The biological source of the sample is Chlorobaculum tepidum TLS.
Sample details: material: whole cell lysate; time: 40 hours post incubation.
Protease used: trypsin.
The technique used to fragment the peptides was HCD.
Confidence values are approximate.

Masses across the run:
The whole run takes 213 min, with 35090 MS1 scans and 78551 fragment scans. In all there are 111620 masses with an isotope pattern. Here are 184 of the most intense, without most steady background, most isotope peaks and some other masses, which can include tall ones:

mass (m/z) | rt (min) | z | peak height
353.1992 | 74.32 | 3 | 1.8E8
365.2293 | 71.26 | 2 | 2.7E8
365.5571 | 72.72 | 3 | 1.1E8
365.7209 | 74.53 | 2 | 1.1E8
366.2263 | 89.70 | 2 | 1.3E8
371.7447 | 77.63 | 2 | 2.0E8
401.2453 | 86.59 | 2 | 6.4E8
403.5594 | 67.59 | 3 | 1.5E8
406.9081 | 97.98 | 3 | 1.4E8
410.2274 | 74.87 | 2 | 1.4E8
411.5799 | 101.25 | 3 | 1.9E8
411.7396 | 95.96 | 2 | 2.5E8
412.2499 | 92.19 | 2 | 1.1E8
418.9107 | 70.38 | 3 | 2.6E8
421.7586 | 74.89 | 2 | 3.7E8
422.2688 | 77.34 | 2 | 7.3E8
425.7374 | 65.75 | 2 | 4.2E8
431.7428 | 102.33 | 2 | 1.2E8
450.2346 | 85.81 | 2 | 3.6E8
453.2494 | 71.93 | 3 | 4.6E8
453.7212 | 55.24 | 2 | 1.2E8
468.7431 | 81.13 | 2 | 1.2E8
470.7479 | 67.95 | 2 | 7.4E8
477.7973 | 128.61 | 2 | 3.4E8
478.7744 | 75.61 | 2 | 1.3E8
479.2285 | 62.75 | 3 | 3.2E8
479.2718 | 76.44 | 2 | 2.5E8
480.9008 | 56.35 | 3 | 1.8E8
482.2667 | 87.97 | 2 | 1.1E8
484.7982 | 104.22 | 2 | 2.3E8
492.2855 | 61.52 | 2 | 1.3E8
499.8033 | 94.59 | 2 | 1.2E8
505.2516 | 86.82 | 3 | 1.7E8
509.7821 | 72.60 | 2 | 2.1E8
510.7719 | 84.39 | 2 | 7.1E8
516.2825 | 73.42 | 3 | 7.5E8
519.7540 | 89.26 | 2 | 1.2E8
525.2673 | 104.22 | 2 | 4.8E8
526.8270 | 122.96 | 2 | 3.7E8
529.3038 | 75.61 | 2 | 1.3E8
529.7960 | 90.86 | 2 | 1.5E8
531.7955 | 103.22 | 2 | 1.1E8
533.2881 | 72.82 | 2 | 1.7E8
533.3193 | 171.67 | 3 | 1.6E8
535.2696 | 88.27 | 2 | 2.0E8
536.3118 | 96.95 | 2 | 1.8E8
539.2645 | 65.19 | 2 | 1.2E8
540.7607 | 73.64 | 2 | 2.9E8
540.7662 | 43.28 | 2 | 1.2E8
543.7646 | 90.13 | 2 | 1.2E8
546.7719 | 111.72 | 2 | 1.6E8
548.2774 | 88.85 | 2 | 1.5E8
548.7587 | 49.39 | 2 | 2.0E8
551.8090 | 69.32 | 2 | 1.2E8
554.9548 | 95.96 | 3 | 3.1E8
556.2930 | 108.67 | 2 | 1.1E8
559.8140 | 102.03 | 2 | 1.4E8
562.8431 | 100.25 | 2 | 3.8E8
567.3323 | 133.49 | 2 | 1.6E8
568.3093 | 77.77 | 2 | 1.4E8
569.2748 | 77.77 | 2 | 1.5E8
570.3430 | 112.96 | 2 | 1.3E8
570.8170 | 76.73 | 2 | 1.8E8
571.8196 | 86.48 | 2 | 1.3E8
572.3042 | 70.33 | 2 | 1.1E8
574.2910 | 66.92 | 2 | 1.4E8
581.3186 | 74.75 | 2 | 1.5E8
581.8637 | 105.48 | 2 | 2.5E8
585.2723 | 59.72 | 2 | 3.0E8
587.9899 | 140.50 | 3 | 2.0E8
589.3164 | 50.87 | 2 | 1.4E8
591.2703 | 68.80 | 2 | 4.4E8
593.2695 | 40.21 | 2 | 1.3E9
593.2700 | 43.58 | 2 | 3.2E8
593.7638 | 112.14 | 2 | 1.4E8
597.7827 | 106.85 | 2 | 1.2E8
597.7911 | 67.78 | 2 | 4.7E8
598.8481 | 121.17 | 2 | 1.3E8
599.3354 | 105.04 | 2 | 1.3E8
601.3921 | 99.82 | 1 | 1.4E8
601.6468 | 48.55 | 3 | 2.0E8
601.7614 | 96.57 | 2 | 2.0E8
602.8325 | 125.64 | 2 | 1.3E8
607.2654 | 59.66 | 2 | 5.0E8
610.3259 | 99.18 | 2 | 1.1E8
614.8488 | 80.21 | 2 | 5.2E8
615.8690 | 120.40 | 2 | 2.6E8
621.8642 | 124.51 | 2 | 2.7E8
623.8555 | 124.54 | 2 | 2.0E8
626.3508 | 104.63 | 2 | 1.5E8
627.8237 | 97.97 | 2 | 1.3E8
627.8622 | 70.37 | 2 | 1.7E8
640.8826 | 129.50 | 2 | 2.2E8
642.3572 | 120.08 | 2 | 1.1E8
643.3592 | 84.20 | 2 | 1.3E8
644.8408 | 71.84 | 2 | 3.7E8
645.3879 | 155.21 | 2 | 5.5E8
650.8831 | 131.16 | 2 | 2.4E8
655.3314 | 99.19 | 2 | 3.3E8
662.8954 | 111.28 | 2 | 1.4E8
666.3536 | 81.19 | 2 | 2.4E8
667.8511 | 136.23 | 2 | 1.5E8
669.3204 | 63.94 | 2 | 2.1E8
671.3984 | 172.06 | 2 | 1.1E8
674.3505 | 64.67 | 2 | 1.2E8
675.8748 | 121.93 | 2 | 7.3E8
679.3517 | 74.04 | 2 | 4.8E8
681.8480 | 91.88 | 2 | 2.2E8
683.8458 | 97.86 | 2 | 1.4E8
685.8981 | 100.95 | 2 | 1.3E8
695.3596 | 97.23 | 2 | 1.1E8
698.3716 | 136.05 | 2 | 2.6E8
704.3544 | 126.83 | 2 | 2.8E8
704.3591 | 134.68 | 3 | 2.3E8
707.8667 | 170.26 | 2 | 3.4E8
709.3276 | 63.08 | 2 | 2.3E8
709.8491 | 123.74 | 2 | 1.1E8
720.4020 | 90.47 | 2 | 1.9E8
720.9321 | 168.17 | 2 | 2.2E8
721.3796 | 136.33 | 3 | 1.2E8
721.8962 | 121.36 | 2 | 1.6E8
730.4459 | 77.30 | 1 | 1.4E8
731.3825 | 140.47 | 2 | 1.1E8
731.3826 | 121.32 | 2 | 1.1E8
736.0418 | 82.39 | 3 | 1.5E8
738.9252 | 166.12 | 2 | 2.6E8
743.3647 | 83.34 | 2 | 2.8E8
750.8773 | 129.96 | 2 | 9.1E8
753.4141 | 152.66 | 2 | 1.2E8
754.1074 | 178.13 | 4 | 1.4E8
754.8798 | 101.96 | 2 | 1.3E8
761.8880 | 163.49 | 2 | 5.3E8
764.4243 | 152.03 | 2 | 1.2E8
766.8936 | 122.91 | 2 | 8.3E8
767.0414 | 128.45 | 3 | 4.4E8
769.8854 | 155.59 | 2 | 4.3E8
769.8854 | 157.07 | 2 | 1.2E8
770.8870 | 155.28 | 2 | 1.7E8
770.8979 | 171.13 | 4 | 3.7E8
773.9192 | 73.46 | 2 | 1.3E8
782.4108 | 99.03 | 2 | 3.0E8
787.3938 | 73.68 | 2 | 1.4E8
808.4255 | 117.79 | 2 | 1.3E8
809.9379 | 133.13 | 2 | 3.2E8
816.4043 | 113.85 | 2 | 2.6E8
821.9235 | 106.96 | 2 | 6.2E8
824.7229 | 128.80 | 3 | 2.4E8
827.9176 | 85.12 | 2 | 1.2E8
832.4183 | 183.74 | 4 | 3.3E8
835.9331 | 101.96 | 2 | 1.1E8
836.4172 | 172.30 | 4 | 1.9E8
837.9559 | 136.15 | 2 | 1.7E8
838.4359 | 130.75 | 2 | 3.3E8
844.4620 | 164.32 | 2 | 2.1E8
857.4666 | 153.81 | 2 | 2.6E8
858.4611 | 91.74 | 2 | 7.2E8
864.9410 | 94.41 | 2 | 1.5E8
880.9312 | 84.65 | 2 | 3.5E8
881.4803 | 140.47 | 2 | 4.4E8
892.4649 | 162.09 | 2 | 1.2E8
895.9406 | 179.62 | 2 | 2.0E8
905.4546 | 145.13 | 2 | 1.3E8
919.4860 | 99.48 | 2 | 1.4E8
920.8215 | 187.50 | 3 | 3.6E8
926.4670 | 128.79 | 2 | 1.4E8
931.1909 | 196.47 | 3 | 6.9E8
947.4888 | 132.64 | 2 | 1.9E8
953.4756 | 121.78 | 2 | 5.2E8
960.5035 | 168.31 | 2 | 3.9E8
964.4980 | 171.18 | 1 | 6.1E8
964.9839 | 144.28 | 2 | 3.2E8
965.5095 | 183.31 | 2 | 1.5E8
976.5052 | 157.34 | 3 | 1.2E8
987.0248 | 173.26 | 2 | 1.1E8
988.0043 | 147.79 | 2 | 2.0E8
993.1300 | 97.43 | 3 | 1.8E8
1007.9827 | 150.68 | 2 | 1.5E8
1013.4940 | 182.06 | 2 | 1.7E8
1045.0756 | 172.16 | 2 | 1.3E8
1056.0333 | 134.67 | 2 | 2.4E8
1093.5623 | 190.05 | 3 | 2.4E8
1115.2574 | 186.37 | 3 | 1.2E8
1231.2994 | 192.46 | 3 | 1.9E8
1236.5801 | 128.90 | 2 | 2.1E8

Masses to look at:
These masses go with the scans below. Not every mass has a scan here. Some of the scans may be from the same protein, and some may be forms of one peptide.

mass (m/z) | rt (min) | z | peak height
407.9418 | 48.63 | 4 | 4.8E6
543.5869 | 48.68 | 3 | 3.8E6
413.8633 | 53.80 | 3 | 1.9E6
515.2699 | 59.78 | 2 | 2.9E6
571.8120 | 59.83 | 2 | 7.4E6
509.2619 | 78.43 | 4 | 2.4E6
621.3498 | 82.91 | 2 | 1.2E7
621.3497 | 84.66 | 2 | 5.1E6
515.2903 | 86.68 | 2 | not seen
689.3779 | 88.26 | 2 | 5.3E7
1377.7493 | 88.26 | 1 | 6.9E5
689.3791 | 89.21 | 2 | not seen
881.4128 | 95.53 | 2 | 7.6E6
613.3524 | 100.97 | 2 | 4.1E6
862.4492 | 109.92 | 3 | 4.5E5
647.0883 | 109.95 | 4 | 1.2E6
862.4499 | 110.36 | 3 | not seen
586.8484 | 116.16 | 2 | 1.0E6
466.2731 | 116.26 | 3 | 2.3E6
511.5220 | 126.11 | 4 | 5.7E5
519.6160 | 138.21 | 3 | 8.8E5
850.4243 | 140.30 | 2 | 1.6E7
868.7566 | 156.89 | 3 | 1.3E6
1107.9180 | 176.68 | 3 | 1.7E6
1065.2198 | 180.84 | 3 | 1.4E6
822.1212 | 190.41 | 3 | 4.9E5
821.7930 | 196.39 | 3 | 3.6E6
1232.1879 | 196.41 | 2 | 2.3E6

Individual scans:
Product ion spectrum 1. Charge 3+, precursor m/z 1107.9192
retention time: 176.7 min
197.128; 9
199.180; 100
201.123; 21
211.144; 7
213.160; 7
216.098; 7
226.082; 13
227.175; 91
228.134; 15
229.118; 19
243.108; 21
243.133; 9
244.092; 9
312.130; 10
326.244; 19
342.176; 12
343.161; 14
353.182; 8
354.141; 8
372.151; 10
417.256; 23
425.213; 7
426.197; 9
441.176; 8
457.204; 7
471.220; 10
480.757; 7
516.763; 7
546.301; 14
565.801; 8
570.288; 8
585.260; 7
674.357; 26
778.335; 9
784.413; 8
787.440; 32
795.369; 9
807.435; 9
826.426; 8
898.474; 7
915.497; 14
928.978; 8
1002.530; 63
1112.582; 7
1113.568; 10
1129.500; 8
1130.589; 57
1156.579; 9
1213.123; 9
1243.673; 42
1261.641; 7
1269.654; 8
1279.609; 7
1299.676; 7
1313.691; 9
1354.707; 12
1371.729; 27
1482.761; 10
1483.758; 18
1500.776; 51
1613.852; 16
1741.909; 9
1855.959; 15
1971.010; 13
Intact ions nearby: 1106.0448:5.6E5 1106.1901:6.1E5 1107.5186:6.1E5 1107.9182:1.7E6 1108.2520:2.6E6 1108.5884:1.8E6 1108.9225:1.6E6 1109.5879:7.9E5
What each peak is: 199.180 a2; 201.123 int. SL; 213.160 int. IV; 216.098 int. QS; 226.082 int. EN-18; 227.175 b2; 228.134 int. LN; 229.118 int. VE; 243.108 int. NQ; 243.133 int. IE; 244.092 int. EN; 326.244 b3; 342.176 int. LNN; 343.161 int. VEN; 354.141 int. ENQ-18; 372.151 int. ENQ; 417.256 y3; 457.204 int. NNLD; 471.220 int. VENQ; 546.301 y4; 565.801 y9(2+); 674.357 y5; 784.413 b7; 787.440 y6; 807.435 y13(2+); 898.474 y7-17; 915.497 y7; 1002.530 y8; 1112.582 y9-18; 1113.568 y9-17; 1130.589 y9; 1156.579 y19(2+); 1213.123 y20(2+); 1243.673 y10; 1269.654 y21(2+); 1354.707 y11-17; 1371.729 y11; 1482.761 y12-18; 1483.758 y12-17; 1500.776 y12; 1613.852 y13; 1741.909 y14; 1855.959 y15
Ranking:
1. LIVENQSLLNNLDNQIEQLQSQLQENRK | 99%
From: Peptidase M23 (CT0557, Q8KEX5)

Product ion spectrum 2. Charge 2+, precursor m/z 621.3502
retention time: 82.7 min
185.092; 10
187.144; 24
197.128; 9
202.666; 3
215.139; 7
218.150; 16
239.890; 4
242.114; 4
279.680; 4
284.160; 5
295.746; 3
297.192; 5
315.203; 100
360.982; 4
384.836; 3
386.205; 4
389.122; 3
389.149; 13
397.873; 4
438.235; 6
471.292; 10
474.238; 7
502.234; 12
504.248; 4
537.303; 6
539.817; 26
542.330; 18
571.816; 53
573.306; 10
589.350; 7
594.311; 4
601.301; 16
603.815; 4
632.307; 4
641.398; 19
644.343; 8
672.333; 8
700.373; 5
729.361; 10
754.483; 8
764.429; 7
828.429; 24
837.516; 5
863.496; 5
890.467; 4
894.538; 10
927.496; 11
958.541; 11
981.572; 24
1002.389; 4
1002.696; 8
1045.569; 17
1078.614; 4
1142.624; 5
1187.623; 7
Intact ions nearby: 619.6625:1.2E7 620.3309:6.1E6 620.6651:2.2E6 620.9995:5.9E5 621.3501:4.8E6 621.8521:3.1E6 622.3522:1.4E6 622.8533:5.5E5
What each peak is: 185.092 int. PS; 197.128 b2; 218.150 y2; 242.114 int. PSG; 284.160 b3; 297.192 y3-18; 315.203 y3; 389.149 int. PSGM[+15.9949]; 471.292 y5; 502.234 int. PSGM[+15.9949]L; 537.303 b6-64; 539.817 y12-64(2+); 542.330 y6; 571.816 y12(2+); 573.306 a6; 589.350 precursor-64(2+); 601.301 b6; 641.398 y7; 700.373 b7; 754.483 y8; 764.429 b9-64; 828.429 b9; 837.516 y9-64; 863.496 b10-64; 894.538 y10-64; 927.496 b10; 958.541 y10; 981.572 y11-64; 1045.569 y11; 1142.624 y12
Ranking:
1. VPSGM[+15.9949]LVAGVPAK | 99%
From: Acetyltransferase, CysE/LacA/LpxA/NodL family (CT1899, Q8KB90)

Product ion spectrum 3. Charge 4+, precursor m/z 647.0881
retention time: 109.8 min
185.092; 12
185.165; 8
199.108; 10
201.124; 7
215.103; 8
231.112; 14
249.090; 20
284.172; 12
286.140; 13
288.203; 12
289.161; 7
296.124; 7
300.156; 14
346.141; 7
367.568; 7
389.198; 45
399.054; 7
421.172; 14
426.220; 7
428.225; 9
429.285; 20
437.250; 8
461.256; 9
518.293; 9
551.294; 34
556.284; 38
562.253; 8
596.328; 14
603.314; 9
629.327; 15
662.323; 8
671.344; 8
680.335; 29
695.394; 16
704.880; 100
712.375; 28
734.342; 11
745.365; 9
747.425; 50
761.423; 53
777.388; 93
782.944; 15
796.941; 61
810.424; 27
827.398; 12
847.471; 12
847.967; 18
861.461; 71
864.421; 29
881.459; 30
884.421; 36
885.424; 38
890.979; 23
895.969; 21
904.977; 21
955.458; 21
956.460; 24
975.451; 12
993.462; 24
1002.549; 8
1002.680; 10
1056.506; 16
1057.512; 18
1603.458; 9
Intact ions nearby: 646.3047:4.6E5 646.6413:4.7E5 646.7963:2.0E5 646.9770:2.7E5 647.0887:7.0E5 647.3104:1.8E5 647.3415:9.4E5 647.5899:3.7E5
What each peak is: 185.092 int. SP; 185.165 a2; 389.198 y6(2+); 437.250 y3; 461.256 b8-17(2+); 551.294 y4; 662.323 y5-18; 680.335 y5; 704.880 b12(2+); 761.423 b13(2+); 777.388 y6; 796.941 b14(2+); 861.461 b15(2+); 864.421 y7; 895.969 b16-18(2+); 904.977 b16(2+); 975.451 y8-18; 993.462 y8
Ranking:
1. VIRPITEEERANIAESPENYVR | 90%
From: Acetyltransferase, CysE/LacA/LpxA/NodL family (CT1899, Q8KB90)
Probably mixed in: M[+15.9949]TTVDGLFTAGDGVGASGHK (3+), giving 249.090 b2; 284.172 y2; 428.225 y4; 556.284 y6; 712.375 y8; 734.342 b7; 827.398 y9; 884.421 y10; 955.458 y11; 1056.506 y12

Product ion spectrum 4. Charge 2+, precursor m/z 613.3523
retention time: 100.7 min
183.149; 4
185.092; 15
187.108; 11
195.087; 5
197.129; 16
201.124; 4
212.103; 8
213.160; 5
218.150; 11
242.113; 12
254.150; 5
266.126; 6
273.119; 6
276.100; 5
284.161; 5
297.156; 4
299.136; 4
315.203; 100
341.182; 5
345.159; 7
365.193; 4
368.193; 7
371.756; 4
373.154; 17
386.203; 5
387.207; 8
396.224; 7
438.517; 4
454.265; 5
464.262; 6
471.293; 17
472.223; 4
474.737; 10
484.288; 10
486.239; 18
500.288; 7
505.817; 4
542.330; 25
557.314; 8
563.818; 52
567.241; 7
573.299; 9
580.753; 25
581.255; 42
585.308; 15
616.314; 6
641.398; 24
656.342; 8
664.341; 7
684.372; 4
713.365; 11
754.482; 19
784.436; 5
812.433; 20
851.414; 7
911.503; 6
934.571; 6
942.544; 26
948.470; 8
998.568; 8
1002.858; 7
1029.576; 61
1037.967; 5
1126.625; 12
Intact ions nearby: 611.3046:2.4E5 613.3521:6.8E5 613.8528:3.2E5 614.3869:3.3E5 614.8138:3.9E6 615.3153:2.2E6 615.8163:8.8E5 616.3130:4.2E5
Relative to scan 2, the neutral mass is about 16.00 Da lighter. Recurring here: that scan's b2, b3, y2, y3, y5, y6, y7 and y8. Shifted by that mass: scan 2's b6 to 585.308, b7 to 684.372, b9 to 812.433, b10 to 911.503, y10 to 942.544.
What each peak is: 185.092 int. PS; 197.129 b2; 201.124 y2-17; 213.160 int. LV; 218.150 y2; 242.113 int. PSG; 254.150 int. GVP; 276.100 int. SGM; 284.161 b3; 315.203 y3; 341.182 b4; 373.154 int. PSGM; 454.265 y5-17; 471.293 y5; 472.223 b5; 486.239 int. PSGML; 542.330 y6; 557.314 a6; 563.818 y12(2+); 585.308 b6; 641.398 y7; 684.372 b7; 754.482 y8; 784.436 a9; 812.433 b9; 911.503 b10; 942.544 y10; 1029.576 y11; 1126.625 y12
Ranking:
1. VPSGMLVAGVPAK | 99%
From: Acetyltransferase, CysE/LacA/LpxA/NodL family (CT1899, Q8KB90)

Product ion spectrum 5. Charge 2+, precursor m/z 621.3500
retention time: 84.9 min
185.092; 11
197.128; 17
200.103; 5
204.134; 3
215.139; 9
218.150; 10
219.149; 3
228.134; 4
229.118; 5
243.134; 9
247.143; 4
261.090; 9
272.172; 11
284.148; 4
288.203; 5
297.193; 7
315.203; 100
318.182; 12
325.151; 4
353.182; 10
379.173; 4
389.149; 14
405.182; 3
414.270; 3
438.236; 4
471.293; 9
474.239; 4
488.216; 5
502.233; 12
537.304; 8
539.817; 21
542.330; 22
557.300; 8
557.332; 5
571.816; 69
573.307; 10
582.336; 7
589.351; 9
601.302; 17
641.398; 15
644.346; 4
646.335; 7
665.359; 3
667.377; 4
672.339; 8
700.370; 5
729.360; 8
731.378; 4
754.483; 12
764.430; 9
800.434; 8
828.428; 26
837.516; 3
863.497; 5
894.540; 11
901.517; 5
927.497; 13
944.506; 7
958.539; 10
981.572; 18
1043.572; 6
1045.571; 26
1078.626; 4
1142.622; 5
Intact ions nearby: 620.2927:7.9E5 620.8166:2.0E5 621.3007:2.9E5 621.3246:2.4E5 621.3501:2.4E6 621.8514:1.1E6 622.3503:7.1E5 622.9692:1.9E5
The same precursor as scan 2, but 2 min later. Recurring here: that scan's y5, y6, y7, y8, y10, y11, y12 and y12(2+).
What each peak is: 185.092 int. PS; 197.128 b2; 218.150 y2; 228.134 int. VAG; 297.193 y3-18; 315.203 y3; 389.149 int. PSGM[+15.9949]; 405.182 int. SGM[+15.9949]L; 414.270 y4; 471.293 y5; 488.216 b5; 502.233 int. PSGM[+15.9949]L; 537.304 b6-64; 539.817 y12-64(2+); 542.330 y6; 571.816 y12(2+); 573.307 a6; 589.351 precursor-64(2+); 601.302 b6; 641.398 y7; 700.370 b7; 754.483 y8; 764.430 b9-64; 800.434 a9; 828.428 b9; 837.516 y9-64; 863.497 b10-64; 894.540 y10-64; 901.517 y9; 927.497 b10; 958.539 y10; 981.572 y11-64; 1045.571 y11; 1078.626 y12-64; 1142.622 y12
Ranking:
1. VPSGM[+15.9949]LVAGVPAK | 99%
From: Acetyltransferase, CysE/LacA/LpxA/NodL family (CT1899, Q8KB90)

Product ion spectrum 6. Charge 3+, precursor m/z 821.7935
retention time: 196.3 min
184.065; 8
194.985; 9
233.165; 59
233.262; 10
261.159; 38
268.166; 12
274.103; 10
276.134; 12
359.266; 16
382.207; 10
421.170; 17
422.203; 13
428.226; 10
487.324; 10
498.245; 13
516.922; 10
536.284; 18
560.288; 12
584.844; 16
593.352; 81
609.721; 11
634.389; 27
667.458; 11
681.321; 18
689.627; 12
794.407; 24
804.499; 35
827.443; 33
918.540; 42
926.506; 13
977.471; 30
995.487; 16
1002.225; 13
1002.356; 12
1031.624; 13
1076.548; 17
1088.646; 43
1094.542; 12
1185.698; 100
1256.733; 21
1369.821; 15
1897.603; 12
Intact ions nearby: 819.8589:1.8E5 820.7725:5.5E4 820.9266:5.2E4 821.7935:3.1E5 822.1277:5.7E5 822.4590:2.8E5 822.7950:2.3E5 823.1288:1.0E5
What each peak is: 233.165 a2; 261.159 b2; 268.166 int. PGL; 274.103 int. SGE; 276.134 int. FQ; 359.266 y3; 382.207 int. PGLN; 421.170 int. FSGE; 487.324 y4; 584.844 y11-17(2+); 593.352 y11(2+); 634.389 y5; 681.321 b6; 794.407 b7; 804.499 y7; 918.540 y8; 977.471 b9-18; 995.487 b9; 1031.624 y9; 1076.548 b10-18; 1088.646 y10; 1094.542 b10; 1185.698 y11; 1256.733 y12; 1369.821 y13
Ranking:
1. LFFSGEINSVIAPGLNGLFQVLK | 99%
From: ATP synthase epsilon chain (atpC, Q8KAC8)

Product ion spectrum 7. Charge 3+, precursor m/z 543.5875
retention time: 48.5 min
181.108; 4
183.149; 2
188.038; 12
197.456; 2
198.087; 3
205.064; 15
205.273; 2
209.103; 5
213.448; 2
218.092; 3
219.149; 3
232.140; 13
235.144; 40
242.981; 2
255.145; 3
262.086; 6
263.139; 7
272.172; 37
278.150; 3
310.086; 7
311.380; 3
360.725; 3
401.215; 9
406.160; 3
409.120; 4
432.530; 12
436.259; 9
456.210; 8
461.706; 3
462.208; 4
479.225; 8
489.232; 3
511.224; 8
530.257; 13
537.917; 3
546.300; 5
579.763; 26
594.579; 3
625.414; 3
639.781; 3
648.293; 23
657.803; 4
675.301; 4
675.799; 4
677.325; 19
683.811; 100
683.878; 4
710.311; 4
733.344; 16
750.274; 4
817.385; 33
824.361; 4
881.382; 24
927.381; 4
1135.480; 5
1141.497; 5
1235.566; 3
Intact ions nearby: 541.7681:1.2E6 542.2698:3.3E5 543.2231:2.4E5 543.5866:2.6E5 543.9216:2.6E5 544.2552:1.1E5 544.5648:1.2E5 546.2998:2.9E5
What each peak is: 181.108 int. AH-28; 209.103 int. AH; 232.140 y2; 235.144 a2; 263.139 b2; 432.530 y10(3+); 456.210 y11(3+); 489.232 y12(3+); 579.763 y9(2+); 639.781 y10-17(2+); 648.293 y10(2+); 675.301 y11-17(2+); 675.799 y11-17(2+) M+1; 683.811 y11(2+); 710.311 y6; 733.344 y12(2+); 1141.497 y9-17
Ranking:
1. YVAHYREEGYEGR | 99%
From: Acetyltransferase, CysE/LacA/LpxA/NodL family (CT1899, Q8KB90)
Probably mixed in: GM[+15.9949]GM[+15.9949]FEEPR (2+), giving 205.064 b2; 262.086 b3; 272.172 y2; 401.215 y3; 409.120 b4; 530.257 y4; 677.325 y5; 824.361 y6; 881.382 y7

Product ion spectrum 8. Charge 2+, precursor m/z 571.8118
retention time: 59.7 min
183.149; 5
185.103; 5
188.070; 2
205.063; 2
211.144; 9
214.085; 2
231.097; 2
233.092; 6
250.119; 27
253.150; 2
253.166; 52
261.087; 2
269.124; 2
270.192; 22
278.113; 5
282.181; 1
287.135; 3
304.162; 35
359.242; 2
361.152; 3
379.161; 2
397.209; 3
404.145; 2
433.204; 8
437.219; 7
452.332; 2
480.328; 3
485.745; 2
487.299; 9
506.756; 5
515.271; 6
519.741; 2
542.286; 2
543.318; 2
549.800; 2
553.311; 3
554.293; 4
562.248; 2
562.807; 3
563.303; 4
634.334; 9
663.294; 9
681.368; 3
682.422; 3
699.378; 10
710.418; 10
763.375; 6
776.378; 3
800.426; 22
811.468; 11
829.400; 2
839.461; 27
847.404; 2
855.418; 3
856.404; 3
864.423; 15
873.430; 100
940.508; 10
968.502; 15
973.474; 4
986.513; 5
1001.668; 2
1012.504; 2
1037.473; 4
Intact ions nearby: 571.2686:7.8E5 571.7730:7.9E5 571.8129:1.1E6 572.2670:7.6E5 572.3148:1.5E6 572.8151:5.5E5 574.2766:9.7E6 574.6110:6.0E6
What each peak is: 183.149 int. PI-28; 211.144 int. PI; 231.097 int. TE; 253.166 b2-17; 270.192 b2; 287.135 y2-17; 304.162 y2; 433.204 y3; 437.219 y7(2+); 452.332 a4; 480.328 b4; 506.756 y8-17(2+); 515.271 y8(2+); 562.248 y4; 562.807 precursor-18(2+); 563.303 precursor-17(2+); 663.294 y5; 682.422 a6; 710.418 b6; 776.378 y6; 811.468 a7; 839.461 b7; 855.418 y7-18; 856.404 y7-17; 873.430 y7; 940.508 a8; 968.502 b8; 1012.504 y8-17
Ranking:
1. IRPITEEER | 99%
From: Acetyltransferase, CysE/LacA/LpxA/NodL family (CT1899, Q8KB90)

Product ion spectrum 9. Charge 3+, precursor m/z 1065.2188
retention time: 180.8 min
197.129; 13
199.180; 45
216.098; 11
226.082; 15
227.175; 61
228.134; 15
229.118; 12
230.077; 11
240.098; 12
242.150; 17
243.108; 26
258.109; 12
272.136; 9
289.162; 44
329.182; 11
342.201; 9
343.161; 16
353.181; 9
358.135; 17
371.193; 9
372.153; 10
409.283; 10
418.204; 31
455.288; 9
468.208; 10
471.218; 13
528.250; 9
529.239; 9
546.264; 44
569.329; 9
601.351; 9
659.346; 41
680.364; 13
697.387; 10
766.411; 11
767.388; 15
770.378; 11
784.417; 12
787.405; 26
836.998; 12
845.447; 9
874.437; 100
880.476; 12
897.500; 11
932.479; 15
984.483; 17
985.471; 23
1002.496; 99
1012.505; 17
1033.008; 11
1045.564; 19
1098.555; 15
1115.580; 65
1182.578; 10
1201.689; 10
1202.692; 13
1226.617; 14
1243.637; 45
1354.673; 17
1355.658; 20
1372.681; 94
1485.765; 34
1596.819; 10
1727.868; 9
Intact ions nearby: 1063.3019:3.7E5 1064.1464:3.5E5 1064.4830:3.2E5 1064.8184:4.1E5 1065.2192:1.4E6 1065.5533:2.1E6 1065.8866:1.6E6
Relative to scan 1, the neutral mass is about 128.10 Da lighter. Shared peaks include scan 1's b2 and b7. Moved by the same mass: scan 1's y3 to 289.162 (y2 here), y4 to 418.204 (y3 here), y5 to 546.264 (y4 here), y6 to 659.346 (y5 here), y7 to 787.405 (y6 here).
What each peak is: 199.180 a2; 216.098 int. QS; 227.175 b2; 228.134 int. LN; 229.118 int. VE; 230.077 int. DN; 240.098 int. EQ-18; 242.150 int. QI; 243.108 int. NQ; 258.109 int. EQ; 272.136 y2-17; 289.162 y2; 329.182 int. QSL; 342.201 int. IVE; 343.161 int. VEN; 353.181 int. QIE-18; 358.135 int. DNQ; 371.193 int. QIE; 372.153 int. ENQ; 418.204 y3; 455.288 b4; 471.218 int. VENQ; 528.250 y4-18; 529.239 y4-17; 546.264 y4; 569.329 b5; 659.346 y5; 680.364 b6-17; 697.387 b6; 766.411 b7-18; 767.388 b7-17; 770.378 y6-17; 784.417 b7; 787.405 y6; 874.437 y7; 880.476 b8-17; 897.500 b8; 984.483 y8-18; 985.471 y8-17; 1002.496 y8; 1098.555 y9-17; 1115.580 y9; 1226.617 y10-17; 1243.637 y10; 1354.673 y11-18; 1355.658 y11-17; 1372.681 y11; 1485.765 y12; 1727.868 y14
Ranking:
1. LIVENQSLLNNLDNQIEQLQSQLQENR | 99%
From: Peptidase M23 (CT0557, Q8KEX5)

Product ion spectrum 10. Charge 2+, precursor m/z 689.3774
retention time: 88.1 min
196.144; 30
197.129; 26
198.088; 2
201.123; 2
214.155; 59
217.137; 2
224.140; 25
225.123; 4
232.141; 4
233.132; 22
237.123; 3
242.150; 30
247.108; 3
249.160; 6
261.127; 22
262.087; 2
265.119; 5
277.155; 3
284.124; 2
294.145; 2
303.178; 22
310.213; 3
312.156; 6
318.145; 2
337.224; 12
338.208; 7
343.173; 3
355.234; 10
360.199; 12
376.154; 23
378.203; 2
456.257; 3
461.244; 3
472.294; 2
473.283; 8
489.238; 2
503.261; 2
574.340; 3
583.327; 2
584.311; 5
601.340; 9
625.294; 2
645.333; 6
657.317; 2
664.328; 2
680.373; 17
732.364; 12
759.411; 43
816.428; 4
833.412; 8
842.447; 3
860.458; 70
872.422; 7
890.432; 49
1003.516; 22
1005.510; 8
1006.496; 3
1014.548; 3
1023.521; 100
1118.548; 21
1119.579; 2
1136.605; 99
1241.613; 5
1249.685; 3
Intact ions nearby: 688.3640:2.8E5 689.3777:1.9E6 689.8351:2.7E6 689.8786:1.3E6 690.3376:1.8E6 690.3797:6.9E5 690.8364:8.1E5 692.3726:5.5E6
What each peak is: 214.155 a2; 224.140 b2-18; 225.123 b2-17; 237.123 int. YT-28; 242.150 b2; 247.108 int. YT-18; 249.160 int. IY-28; 265.119 int. YT; 277.155 int. IY; 303.178 y3; 337.224 b3-18; 338.208 b3-17; 343.173 y4-17; 355.234 b3; 360.199 y4; 378.203 int. IYT; 456.257 y5-17; 473.283 y5; 503.261 y10-18(2+); 584.311 y6-17; 601.340 y6; 680.373 precursor-18(2+); 759.411 y8; 842.447 y9-18; 860.458 y9; 1005.510 y10-18; 1006.496 y10-17; 1023.521 y10; 1119.579 y11-17; 1136.605 y11; 1249.685 y12
Ranking:
1. QIIYTASQIGGAR | 99%
From: Uncharacterized protein (CT1445, Q8KCH6)
Probably mixed in: M[+15.9949]LDIGTSGGLDGAR (2+), giving 261.127 b2; 376.154 b3; 489.238 b4; 645.333 y7; 732.364 y8; 833.412 y9; 890.432 y10; 1003.516 y11; 1118.548 y12

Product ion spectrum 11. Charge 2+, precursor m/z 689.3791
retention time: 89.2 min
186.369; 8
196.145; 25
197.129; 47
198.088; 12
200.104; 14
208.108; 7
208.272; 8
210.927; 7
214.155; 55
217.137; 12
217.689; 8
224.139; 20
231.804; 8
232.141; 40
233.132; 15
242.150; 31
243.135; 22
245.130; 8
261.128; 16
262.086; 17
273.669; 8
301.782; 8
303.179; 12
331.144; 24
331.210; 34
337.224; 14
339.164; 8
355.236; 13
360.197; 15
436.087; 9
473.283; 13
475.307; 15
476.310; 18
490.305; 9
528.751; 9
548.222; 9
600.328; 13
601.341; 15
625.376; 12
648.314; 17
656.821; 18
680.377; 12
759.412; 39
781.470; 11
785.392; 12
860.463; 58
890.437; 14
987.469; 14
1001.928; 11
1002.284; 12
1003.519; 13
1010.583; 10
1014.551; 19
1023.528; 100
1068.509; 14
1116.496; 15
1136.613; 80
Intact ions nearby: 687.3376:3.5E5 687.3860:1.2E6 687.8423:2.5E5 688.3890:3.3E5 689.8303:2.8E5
Same precursor as scan 10. The peaks in common include scan 10's y3, y4, y5, y6, y8, y9, y10 and y11.
What each peak is: 214.155 a2; 224.139 b2-18; 242.150 b2; 303.179 y3; 337.224 b3-18; 355.236 b3; 360.197 y4; 473.283 y5; 601.341 y6; 680.377 precursor-18(2+); 759.412 y8; 860.463 y9; 1023.528 y10; 1136.613 y11
Ranking:
1. QIIYTASQIGGAR | 99%
From: Uncharacterized protein (CT1445, Q8KCH6)

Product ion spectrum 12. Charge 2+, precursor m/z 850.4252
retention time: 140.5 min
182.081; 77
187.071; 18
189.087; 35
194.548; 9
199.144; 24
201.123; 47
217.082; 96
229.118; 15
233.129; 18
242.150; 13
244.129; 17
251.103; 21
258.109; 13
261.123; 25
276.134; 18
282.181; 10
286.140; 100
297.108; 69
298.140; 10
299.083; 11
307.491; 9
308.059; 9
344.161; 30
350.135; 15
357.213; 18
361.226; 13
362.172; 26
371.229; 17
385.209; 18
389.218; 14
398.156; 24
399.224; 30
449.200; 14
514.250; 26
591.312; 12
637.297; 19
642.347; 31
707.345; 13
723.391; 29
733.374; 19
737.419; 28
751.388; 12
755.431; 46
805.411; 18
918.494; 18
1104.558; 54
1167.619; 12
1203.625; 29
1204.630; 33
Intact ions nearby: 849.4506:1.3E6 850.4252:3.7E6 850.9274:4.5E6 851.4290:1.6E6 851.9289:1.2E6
What each peak is: 182.081 y1; 187.071 int. AD; 189.087 int. TD-28; 199.144 int. VV; 201.123 int. VT; 217.082 int. TD; 229.118 int. DI; 244.129 int. DK; 286.140 b3; 297.108 y2; 350.135 int. YGE; 357.213 int. IDK; 371.229 a4; 385.209 int. GEVV; 398.156 y3; 399.224 b4; 449.200 int. YGEV; 514.250 b5; 642.347 b6; 737.419 b7-18; 755.431 b7; 918.494 b8; 1104.558 b10; 1203.625 b11; 1204.630 b11 M+1
Ranking:
1. VADIDKIYGEVVTDY | 99%
From: Uncharacterized protein (CT1445, Q8KCH6)

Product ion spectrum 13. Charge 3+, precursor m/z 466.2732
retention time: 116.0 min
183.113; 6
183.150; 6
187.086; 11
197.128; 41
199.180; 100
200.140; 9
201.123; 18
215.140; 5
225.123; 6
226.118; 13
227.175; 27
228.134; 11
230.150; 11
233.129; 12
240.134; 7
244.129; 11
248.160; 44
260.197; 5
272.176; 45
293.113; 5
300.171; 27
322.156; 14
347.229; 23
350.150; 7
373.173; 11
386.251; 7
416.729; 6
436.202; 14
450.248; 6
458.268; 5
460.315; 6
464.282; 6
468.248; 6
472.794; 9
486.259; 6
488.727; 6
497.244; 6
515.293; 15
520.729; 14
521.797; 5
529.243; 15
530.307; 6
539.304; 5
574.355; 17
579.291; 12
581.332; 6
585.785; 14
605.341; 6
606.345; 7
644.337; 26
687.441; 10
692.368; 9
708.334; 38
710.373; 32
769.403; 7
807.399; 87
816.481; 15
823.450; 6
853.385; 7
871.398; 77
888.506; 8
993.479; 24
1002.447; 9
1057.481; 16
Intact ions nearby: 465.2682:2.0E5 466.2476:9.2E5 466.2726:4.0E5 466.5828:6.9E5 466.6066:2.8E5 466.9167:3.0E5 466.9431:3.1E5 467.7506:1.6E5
What each peak is: 197.128 a2; 225.123 b2; 230.150 y2-18; 248.160 y2; 347.229 y3; 373.173 int. DKE; 460.315 y4; 464.282 y8-17(2+); 472.794 y8(2+); 486.259 int. LDKE; 521.797 y9-17(2+); 530.307 y9(2+); 574.355 y5; 581.332 b5; 687.441 y6; 692.368 b6-18; 710.373 b6; 816.481 y7; 823.450 b7
Ranking:
1. [-18.0106]-ELLDKEINLVTK | 70%
From: Uncharacterized protein (CT1445, Q8KCH6), if the peptide is right

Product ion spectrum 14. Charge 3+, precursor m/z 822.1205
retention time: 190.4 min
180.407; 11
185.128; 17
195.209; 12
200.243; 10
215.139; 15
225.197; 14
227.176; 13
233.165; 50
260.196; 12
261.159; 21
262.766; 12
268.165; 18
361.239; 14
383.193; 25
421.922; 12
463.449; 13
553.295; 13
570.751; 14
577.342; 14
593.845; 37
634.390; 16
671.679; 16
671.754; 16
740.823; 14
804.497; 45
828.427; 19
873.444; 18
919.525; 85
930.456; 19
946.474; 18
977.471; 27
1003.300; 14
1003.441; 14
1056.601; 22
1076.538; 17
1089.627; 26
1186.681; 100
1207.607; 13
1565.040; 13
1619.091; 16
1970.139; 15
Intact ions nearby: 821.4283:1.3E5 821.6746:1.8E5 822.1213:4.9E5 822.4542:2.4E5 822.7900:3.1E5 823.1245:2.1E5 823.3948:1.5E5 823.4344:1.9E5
Relative to scan 6, the neutral mass is about 0.98 Da heavier. The peaks in common include scan 6's b2, y5 and y7. Shifted by that mass, divided by the ion's charge: that scan's y8 to 919.525, y10 to 1089.627, y11 to 1186.681, y11(2+) to 593.845.
What each peak is: 185.128 int. IA; 233.165 a2; 260.196 y2; 261.159 b2; 268.165 int. PGL; 383.193 int. PGLN[+0.9840]; 553.295 int. PGLN[+0.9840]GL; 593.845 y11(2+); 634.390 y5; 804.497 y7; 919.525 y8; 977.471 b9-18; 1076.538 b10-18; 1089.627 y10; 1186.681 y11
Ranking:
1. LFFSGEINSVIAPGLN[+0.9840]GLFQVLK | 90%
From: ATP synthase epsilon chain (atpC, Q8KAC8)

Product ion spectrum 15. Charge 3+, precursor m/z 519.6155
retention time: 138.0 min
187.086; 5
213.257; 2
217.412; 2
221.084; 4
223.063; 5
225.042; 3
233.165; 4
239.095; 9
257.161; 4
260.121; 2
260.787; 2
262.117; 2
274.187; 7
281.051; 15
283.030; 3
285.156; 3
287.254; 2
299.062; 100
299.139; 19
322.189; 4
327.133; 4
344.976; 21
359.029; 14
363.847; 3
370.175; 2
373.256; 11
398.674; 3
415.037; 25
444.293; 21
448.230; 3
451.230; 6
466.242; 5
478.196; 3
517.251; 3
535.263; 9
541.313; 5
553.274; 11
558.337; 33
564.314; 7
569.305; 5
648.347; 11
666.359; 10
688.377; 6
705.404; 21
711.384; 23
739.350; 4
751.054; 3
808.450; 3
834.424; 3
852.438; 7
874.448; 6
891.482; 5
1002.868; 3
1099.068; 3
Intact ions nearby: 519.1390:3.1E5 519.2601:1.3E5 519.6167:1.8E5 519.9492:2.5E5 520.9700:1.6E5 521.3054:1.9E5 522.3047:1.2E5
What each peak is: 257.161 y2-17; 274.187 y2; 285.156 int. NAV; 373.256 y3; 444.293 y4; 448.230 b5-18; 466.242 b5; 535.263 b6-18; 541.313 y5-17; 553.274 b6; 558.337 y5; 648.347 b7-18; 666.359 b7; 688.377 y6-17; 705.404 y6; 834.424 b8-18; 852.438 b8; 891.482 y7
Ranking:
1. IGAHSSIWFNAVVR | 99%
From: Acetyltransferase, CysE/LacA/LpxA/NodL family (CT1899, Q8KB90)

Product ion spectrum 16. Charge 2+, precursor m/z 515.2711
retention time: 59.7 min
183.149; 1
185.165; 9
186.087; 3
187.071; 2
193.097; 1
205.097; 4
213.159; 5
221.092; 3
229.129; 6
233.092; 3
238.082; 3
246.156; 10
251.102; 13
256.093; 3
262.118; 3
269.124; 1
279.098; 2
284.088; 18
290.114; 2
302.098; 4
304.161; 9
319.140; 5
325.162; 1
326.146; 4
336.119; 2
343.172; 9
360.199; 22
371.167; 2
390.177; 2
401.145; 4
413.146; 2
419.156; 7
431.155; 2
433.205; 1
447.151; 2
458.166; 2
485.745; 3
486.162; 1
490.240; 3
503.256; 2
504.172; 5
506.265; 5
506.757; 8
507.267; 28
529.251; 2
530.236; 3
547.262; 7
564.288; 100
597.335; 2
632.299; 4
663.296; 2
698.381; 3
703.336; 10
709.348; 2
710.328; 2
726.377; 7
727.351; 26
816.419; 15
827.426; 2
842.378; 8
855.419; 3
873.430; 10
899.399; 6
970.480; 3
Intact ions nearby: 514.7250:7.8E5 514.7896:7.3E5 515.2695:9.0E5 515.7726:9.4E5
Against scan 8, this peptide measures about 113.08 Da lighter. Recurring here: scan 8's y2, y3, y5 and y7. Moved by the same mass: that scan's b6 to 597.335 (b5 here), b7 to 726.377 (b6 here), b8 to 855.419 (b7 here).
What each peak is: 304.161 y2; 433.205 y3; 506.265 precursor-18(2+); 506.757 precursor-17(2+); 597.335 b5; 663.296 y5; 698.381 a6; 709.348 b6-17; 726.377 b6; 827.426 a7; 855.419 b7; 873.430 y7
Ranking:
1. RPITEEER | 75%
From: Acetyltransferase, CysE/LacA/LpxA/NodL family (CT1899, Q8KB90), if the peptide is right

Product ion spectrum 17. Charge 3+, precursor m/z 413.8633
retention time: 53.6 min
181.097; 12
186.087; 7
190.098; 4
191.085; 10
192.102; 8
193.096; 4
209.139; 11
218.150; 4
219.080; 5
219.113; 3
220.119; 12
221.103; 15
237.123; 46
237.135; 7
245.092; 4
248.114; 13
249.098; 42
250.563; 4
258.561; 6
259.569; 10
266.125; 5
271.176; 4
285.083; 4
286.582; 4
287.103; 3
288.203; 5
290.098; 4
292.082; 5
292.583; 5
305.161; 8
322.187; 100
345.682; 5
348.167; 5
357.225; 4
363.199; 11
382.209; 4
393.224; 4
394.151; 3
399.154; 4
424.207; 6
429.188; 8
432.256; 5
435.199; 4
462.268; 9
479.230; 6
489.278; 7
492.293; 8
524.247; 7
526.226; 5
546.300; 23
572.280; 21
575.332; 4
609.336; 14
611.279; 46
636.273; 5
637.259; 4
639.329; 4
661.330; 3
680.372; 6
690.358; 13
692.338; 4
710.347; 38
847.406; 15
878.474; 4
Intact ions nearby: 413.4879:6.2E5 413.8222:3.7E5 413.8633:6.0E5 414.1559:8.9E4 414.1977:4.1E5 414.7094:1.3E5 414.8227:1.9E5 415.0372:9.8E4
What each peak is: 209.139 int. HV-28; 219.113 y3(2+); 237.123 a2; 237.135 int. HV; 266.125 int. QH; 290.098 int. SSD; 305.161 y2-17; 322.187 y2; 424.207 y7(2+); 429.188 int. YQH; 479.230 y8-18(2+); 524.247 y4; 611.279 y5; 692.338 y6-18; 710.347 y6; 847.406 y7
Ranking:
1. TYQHVSSDFR | 99%
From: Peptidase M23 (CT0557, Q8KEX5)

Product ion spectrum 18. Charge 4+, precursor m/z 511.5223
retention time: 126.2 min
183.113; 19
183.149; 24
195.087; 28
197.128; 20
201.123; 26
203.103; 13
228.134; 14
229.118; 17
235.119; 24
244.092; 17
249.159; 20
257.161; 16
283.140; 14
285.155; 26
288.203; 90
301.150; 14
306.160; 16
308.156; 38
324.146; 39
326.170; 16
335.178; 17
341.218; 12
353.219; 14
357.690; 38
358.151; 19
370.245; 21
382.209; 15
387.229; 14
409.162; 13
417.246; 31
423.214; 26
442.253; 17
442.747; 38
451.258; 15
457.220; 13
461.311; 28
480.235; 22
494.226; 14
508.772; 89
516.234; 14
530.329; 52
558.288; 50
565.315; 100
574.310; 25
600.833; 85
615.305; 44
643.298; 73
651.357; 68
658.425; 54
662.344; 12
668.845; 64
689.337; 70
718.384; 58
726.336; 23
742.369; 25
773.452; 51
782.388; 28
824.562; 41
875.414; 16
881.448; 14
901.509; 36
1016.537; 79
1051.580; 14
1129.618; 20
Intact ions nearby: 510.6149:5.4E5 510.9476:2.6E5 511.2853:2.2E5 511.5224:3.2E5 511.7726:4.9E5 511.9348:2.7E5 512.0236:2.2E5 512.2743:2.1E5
What each peak is: 183.113 int. VT-18; 195.087 int. HG; 201.123 int. VT; 203.103 b3-18(2+); 229.118 int. ID; 244.092 int. DQ; 288.203 y2; 324.146 int. WH; 358.151 int. HGY; 387.229 y6(2+); 417.246 y3; 423.214 b3; 442.253 y7-18(2+); 442.747 y7-17(2+); 451.258 y7(2+); 457.220 int. HGYV; 480.235 b4; 508.772 y8(2+); 530.329 y4; 565.315 y9(2+); 600.833 y10(2+); 615.305 a5; 643.298 b5; 651.357 y11(2+); 658.425 y5; 742.369 b6; 773.452 y6; 901.509 y7; 1016.537 y8; 1129.618 y9
Ranking:
1. VWHGYVTAIDQDKIELR | 99%
From: Uncharacterized protein (CT1445, Q8KCH6)

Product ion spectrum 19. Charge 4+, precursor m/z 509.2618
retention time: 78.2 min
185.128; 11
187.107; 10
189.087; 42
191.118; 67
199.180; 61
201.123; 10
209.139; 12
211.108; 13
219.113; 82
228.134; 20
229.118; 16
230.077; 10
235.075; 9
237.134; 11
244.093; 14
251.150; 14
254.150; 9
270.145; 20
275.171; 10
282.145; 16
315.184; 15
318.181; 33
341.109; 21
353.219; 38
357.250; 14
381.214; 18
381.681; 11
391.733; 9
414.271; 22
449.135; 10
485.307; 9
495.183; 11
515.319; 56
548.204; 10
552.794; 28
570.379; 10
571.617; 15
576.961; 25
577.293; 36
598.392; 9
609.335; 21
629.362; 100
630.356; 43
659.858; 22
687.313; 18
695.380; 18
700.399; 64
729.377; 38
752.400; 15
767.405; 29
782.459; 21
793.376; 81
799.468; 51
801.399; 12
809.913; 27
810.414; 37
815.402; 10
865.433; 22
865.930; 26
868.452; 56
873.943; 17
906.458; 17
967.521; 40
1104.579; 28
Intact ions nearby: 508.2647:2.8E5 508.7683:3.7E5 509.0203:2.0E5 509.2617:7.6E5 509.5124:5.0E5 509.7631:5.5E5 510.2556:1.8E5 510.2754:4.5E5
What each peak is: 189.087 b2; 270.145 b3-18; 357.250 y3; 414.271 y4; 515.319 y5; 552.794 y10(2+); 609.335 y11(2+); 659.858 y12(2+); 695.380 y13(2+); 752.400 y14(2+); 767.405 y7; 801.399 y15-17(2+); 809.913 y15(2+); 810.414 y15(2+) M+1; 865.433 y16-17(2+); 865.930 y16-17(2+) M+1; 868.452 y8; 873.943 y16(2+); 967.521 y9; 1104.579 y10
Ranking:
1. TSVQDNATLHVTHDTGPLK | 99%
From: Acetyltransferase, CysE/LacA/LpxA/NodL family (CT1899, Q8KB90)

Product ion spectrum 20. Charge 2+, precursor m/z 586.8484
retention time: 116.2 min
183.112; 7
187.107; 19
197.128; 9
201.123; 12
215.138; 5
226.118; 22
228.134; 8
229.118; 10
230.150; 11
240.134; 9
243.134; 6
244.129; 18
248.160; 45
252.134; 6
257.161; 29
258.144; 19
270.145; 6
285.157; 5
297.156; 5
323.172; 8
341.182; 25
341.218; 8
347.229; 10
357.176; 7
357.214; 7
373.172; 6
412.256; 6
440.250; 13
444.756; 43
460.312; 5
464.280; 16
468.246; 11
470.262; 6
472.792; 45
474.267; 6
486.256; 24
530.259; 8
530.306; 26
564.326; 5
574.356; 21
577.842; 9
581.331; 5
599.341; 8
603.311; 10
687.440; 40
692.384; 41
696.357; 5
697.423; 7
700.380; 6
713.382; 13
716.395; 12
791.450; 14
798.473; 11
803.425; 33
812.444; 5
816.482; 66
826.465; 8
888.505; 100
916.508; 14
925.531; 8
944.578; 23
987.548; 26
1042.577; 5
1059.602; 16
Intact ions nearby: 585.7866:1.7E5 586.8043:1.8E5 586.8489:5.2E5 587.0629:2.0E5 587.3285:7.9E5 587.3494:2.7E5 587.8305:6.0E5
What each peak is: 201.123 a2; 215.138 int. EI-28; 228.134 int. IN; 229.118 b2; 230.150 y2-18; 240.134 int. KE-18; 243.134 int. EI; 244.129 int. DK; 248.160 y2; 258.144 int. KE; 341.218 int. INL; 347.229 y3; 357.176 int. EIN; 357.214 b3; 373.172 int. DKE; 460.312 y4; 464.280 y8-17(2+); 468.246 b4-18; 470.262 int. EINL; 472.792 y8(2+); 486.256 b4; 530.306 y9(2+); 574.356 y5; 577.842 precursor-18(2+); 581.331 b5-18; 599.341 b5; 687.440 y6; 696.357 b6-17; 713.382 b6; 798.473 y7-18; 816.482 y7; 826.465 b7; 925.531 b8; 944.578 y8; 1042.577 y9-17; 1059.602 y9
Ranking:
1. LDKEINLVTK | 99%
From: Uncharacterized protein (CT1445, Q8KCH6)

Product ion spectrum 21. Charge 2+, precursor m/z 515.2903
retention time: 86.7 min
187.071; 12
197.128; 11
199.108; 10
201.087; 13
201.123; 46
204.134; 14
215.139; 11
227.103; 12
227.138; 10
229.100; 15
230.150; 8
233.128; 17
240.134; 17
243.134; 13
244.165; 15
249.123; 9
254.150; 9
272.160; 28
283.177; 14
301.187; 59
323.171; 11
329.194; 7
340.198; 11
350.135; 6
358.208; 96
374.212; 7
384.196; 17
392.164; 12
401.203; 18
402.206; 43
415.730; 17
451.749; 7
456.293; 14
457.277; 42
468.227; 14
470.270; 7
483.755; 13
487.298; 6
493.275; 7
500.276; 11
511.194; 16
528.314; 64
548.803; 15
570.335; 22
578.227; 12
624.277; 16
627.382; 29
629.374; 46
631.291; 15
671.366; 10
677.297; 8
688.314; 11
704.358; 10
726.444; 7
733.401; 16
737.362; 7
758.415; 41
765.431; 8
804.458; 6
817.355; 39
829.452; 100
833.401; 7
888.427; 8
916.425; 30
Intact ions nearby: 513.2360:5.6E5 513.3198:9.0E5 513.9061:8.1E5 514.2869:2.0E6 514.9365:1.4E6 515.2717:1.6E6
What each peak is: 201.123 b2; 244.165 a3; 254.150 b3-18; 272.160 b3; 401.203 b4; 629.374 y5; 758.415 y6; 829.452 y7
Ranking:
1. SLAELNNIR | 90%
From: Peptidase M23 (CT0557, Q8KEX5)

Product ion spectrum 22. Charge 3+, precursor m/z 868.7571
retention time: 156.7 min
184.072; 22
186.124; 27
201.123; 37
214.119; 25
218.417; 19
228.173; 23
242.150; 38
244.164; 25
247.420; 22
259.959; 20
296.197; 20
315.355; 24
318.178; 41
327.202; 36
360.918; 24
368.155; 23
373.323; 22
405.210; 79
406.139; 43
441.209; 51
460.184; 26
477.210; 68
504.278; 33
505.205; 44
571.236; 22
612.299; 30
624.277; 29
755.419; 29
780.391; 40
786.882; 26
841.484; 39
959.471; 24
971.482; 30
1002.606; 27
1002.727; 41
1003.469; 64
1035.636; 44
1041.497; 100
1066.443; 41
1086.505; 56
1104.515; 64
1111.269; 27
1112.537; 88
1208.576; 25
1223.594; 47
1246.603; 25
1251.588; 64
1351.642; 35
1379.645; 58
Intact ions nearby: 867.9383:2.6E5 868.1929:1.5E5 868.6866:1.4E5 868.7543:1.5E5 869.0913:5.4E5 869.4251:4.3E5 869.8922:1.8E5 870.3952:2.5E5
What each peak is: 201.123 b2; 242.150 int. QI; 296.197 b3-18; 318.178 y3; 405.210 y4; 504.278 y5; 780.391 y7; 1003.469 b9; 1041.497 y10; 1086.505 b10-18; 1104.515 b10; 1112.537 y11; 1223.594 a11; 1251.588 b11; 1351.642 a12; 1379.645 b12
Ranking:
1. LSLSDRSEDTFQIAGGFFEVSGNK | 90%
From: ATP synthase epsilon chain (atpC, Q8KAC8)

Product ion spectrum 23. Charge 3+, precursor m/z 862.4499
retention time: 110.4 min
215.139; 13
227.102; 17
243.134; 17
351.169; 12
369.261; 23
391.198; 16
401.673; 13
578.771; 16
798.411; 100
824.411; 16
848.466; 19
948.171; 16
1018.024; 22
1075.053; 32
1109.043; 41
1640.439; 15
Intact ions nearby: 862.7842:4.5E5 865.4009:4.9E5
What each peak is: 369.261 b3; 824.411 y14(2+); 1018.024 b18(2+); 1075.053 b19(2+); 1109.043 y19(2+)
Ranking:
1. VIRPITEEERANIAESPENYVR | 60%
From: Acetyltransferase, CysE/LacA/LpxA/NodL family (CT1899, Q8KB90), if the peptide is right

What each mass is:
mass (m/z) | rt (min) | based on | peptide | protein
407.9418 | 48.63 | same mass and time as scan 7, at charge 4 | YVAHYREEGYEGR | Acetyltransferase, CysE/LacA/LpxA/NodL family (Q8KB90)
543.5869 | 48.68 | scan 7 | YVAHYREEGYEGR | Acetyltransferase, CysE/LacA/LpxA/NodL family (Q8KB90)
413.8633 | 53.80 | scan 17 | TYQHVSSDFR | Peptidase M23 (Q8KEX5)
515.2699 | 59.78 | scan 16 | RPITEEER (uncertain) | Acetyltransferase, CysE/LacA/LpxA/NodL family (Q8KB90), if the peptide is right
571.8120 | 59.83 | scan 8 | IRPITEEER | Acetyltransferase, CysE/LacA/LpxA/NodL family (Q8KB90)
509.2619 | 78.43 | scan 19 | TSVQDNATLHVTHDTGPLK | Acetyltransferase, CysE/LacA/LpxA/NodL family (Q8KB90)
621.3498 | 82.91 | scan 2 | VPSGM[+15.9949]LVAGVPAK | Acetyltransferase, CysE/LacA/LpxA/NodL family (Q8KB90)
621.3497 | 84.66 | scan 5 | VPSGM[+15.9949]LVAGVPAK | Acetyltransferase, CysE/LacA/LpxA/NodL family (Q8KB90)
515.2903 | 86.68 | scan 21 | SLAELNNIR | Peptidase M23 (Q8KEX5)
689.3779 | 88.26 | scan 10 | QIIYTASQIGGAR | Uncharacterized protein (Q8KCH6)
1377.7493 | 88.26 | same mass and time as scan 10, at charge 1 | QIIYTASQIGGAR | Uncharacterized protein (Q8KCH6)
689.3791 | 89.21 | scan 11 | QIIYTASQIGGAR | Uncharacterized protein (Q8KCH6)
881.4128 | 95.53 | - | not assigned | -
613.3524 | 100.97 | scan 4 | VPSGMLVAGVPAK | Acetyltransferase, CysE/LacA/LpxA/NodL family (Q8KB90)
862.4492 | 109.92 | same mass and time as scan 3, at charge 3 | VIRPITEEERANIAESPENYVR | Acetyltransferase, CysE/LacA/LpxA/NodL family (Q8KB90)
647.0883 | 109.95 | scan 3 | VIRPITEEERANIAESPENYVR | Acetyltransferase, CysE/LacA/LpxA/NodL family (Q8KB90)
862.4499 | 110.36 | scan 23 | VIRPITEEERANIAESPENYVR (uncertain) | Acetyltransferase, CysE/LacA/LpxA/NodL family (Q8KB90), if the peptide is right
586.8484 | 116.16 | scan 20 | LDKEINLVTK | Uncharacterized protein (Q8KCH6)
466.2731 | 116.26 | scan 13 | [-18.0106]-ELLDKEINLVTK (uncertain) | Uncharacterized protein (Q8KCH6), if the peptide is right
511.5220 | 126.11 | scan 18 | VWHGYVTAIDQDKIELR | Uncharacterized protein (Q8KCH6)
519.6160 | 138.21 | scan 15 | IGAHSSIWFNAVVR | Acetyltransferase, CysE/LacA/LpxA/NodL family (Q8KB90)
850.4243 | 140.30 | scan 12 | VADIDKIYGEVVTDY | Uncharacterized protein (Q8KCH6)
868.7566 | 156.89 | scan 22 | LSLSDRSEDTFQIAGGFFEVSGNK | atpC
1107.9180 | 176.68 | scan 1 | LIVENQSLLNNLDNQIEQLQSQLQENRK | Peptidase M23 (Q8KEX5)
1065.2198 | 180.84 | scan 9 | LIVENQSLLNNLDNQIEQLQSQLQENR | Peptidase M23 (Q8KEX5)
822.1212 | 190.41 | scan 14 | LFFSGEINSVIAPGLN[+0.9840]GLFQVLK | atpC
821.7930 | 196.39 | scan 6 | LFFSGEINSVIAPGLNGLFQVLK | atpC
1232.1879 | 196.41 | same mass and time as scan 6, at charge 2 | LFFSGEINSVIAPGLNGLFQVLK | atpC

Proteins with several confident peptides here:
- Scans 1, 9, 17 and 21: 4 peptides of Peptidase M23 (CT0557, Q8KEX5). These scans cover residues 92-100 and 109-146 of its 188 residues.
- Scans 2, 3, 4, 5, 7, 8, 15 and 19: 6 peptides of Acetyltransferase, CysE/LacA/LpxA/NodL family (CT1899, Q8KB90). These scans cover residues 23-36, 48-66 and 120-167 of its 167 residues. Scans 16 and 23 may belong here too.
- Scans 6, 14 and 22: 2 peptides of ATP synthase epsilon chain (atpC, Q8KAC8). These scans cover residues 18-40 and 56-79 of its 88 residues.
- Scans 10, 11, 12, 18 and 20: 4 peptides of Uncharacterized protein (CT1445, Q8KCH6). These scans cover residues 5-17, 20-29, 33-49 and 60-74 of its 74 residues. Scan 13 may belong here too.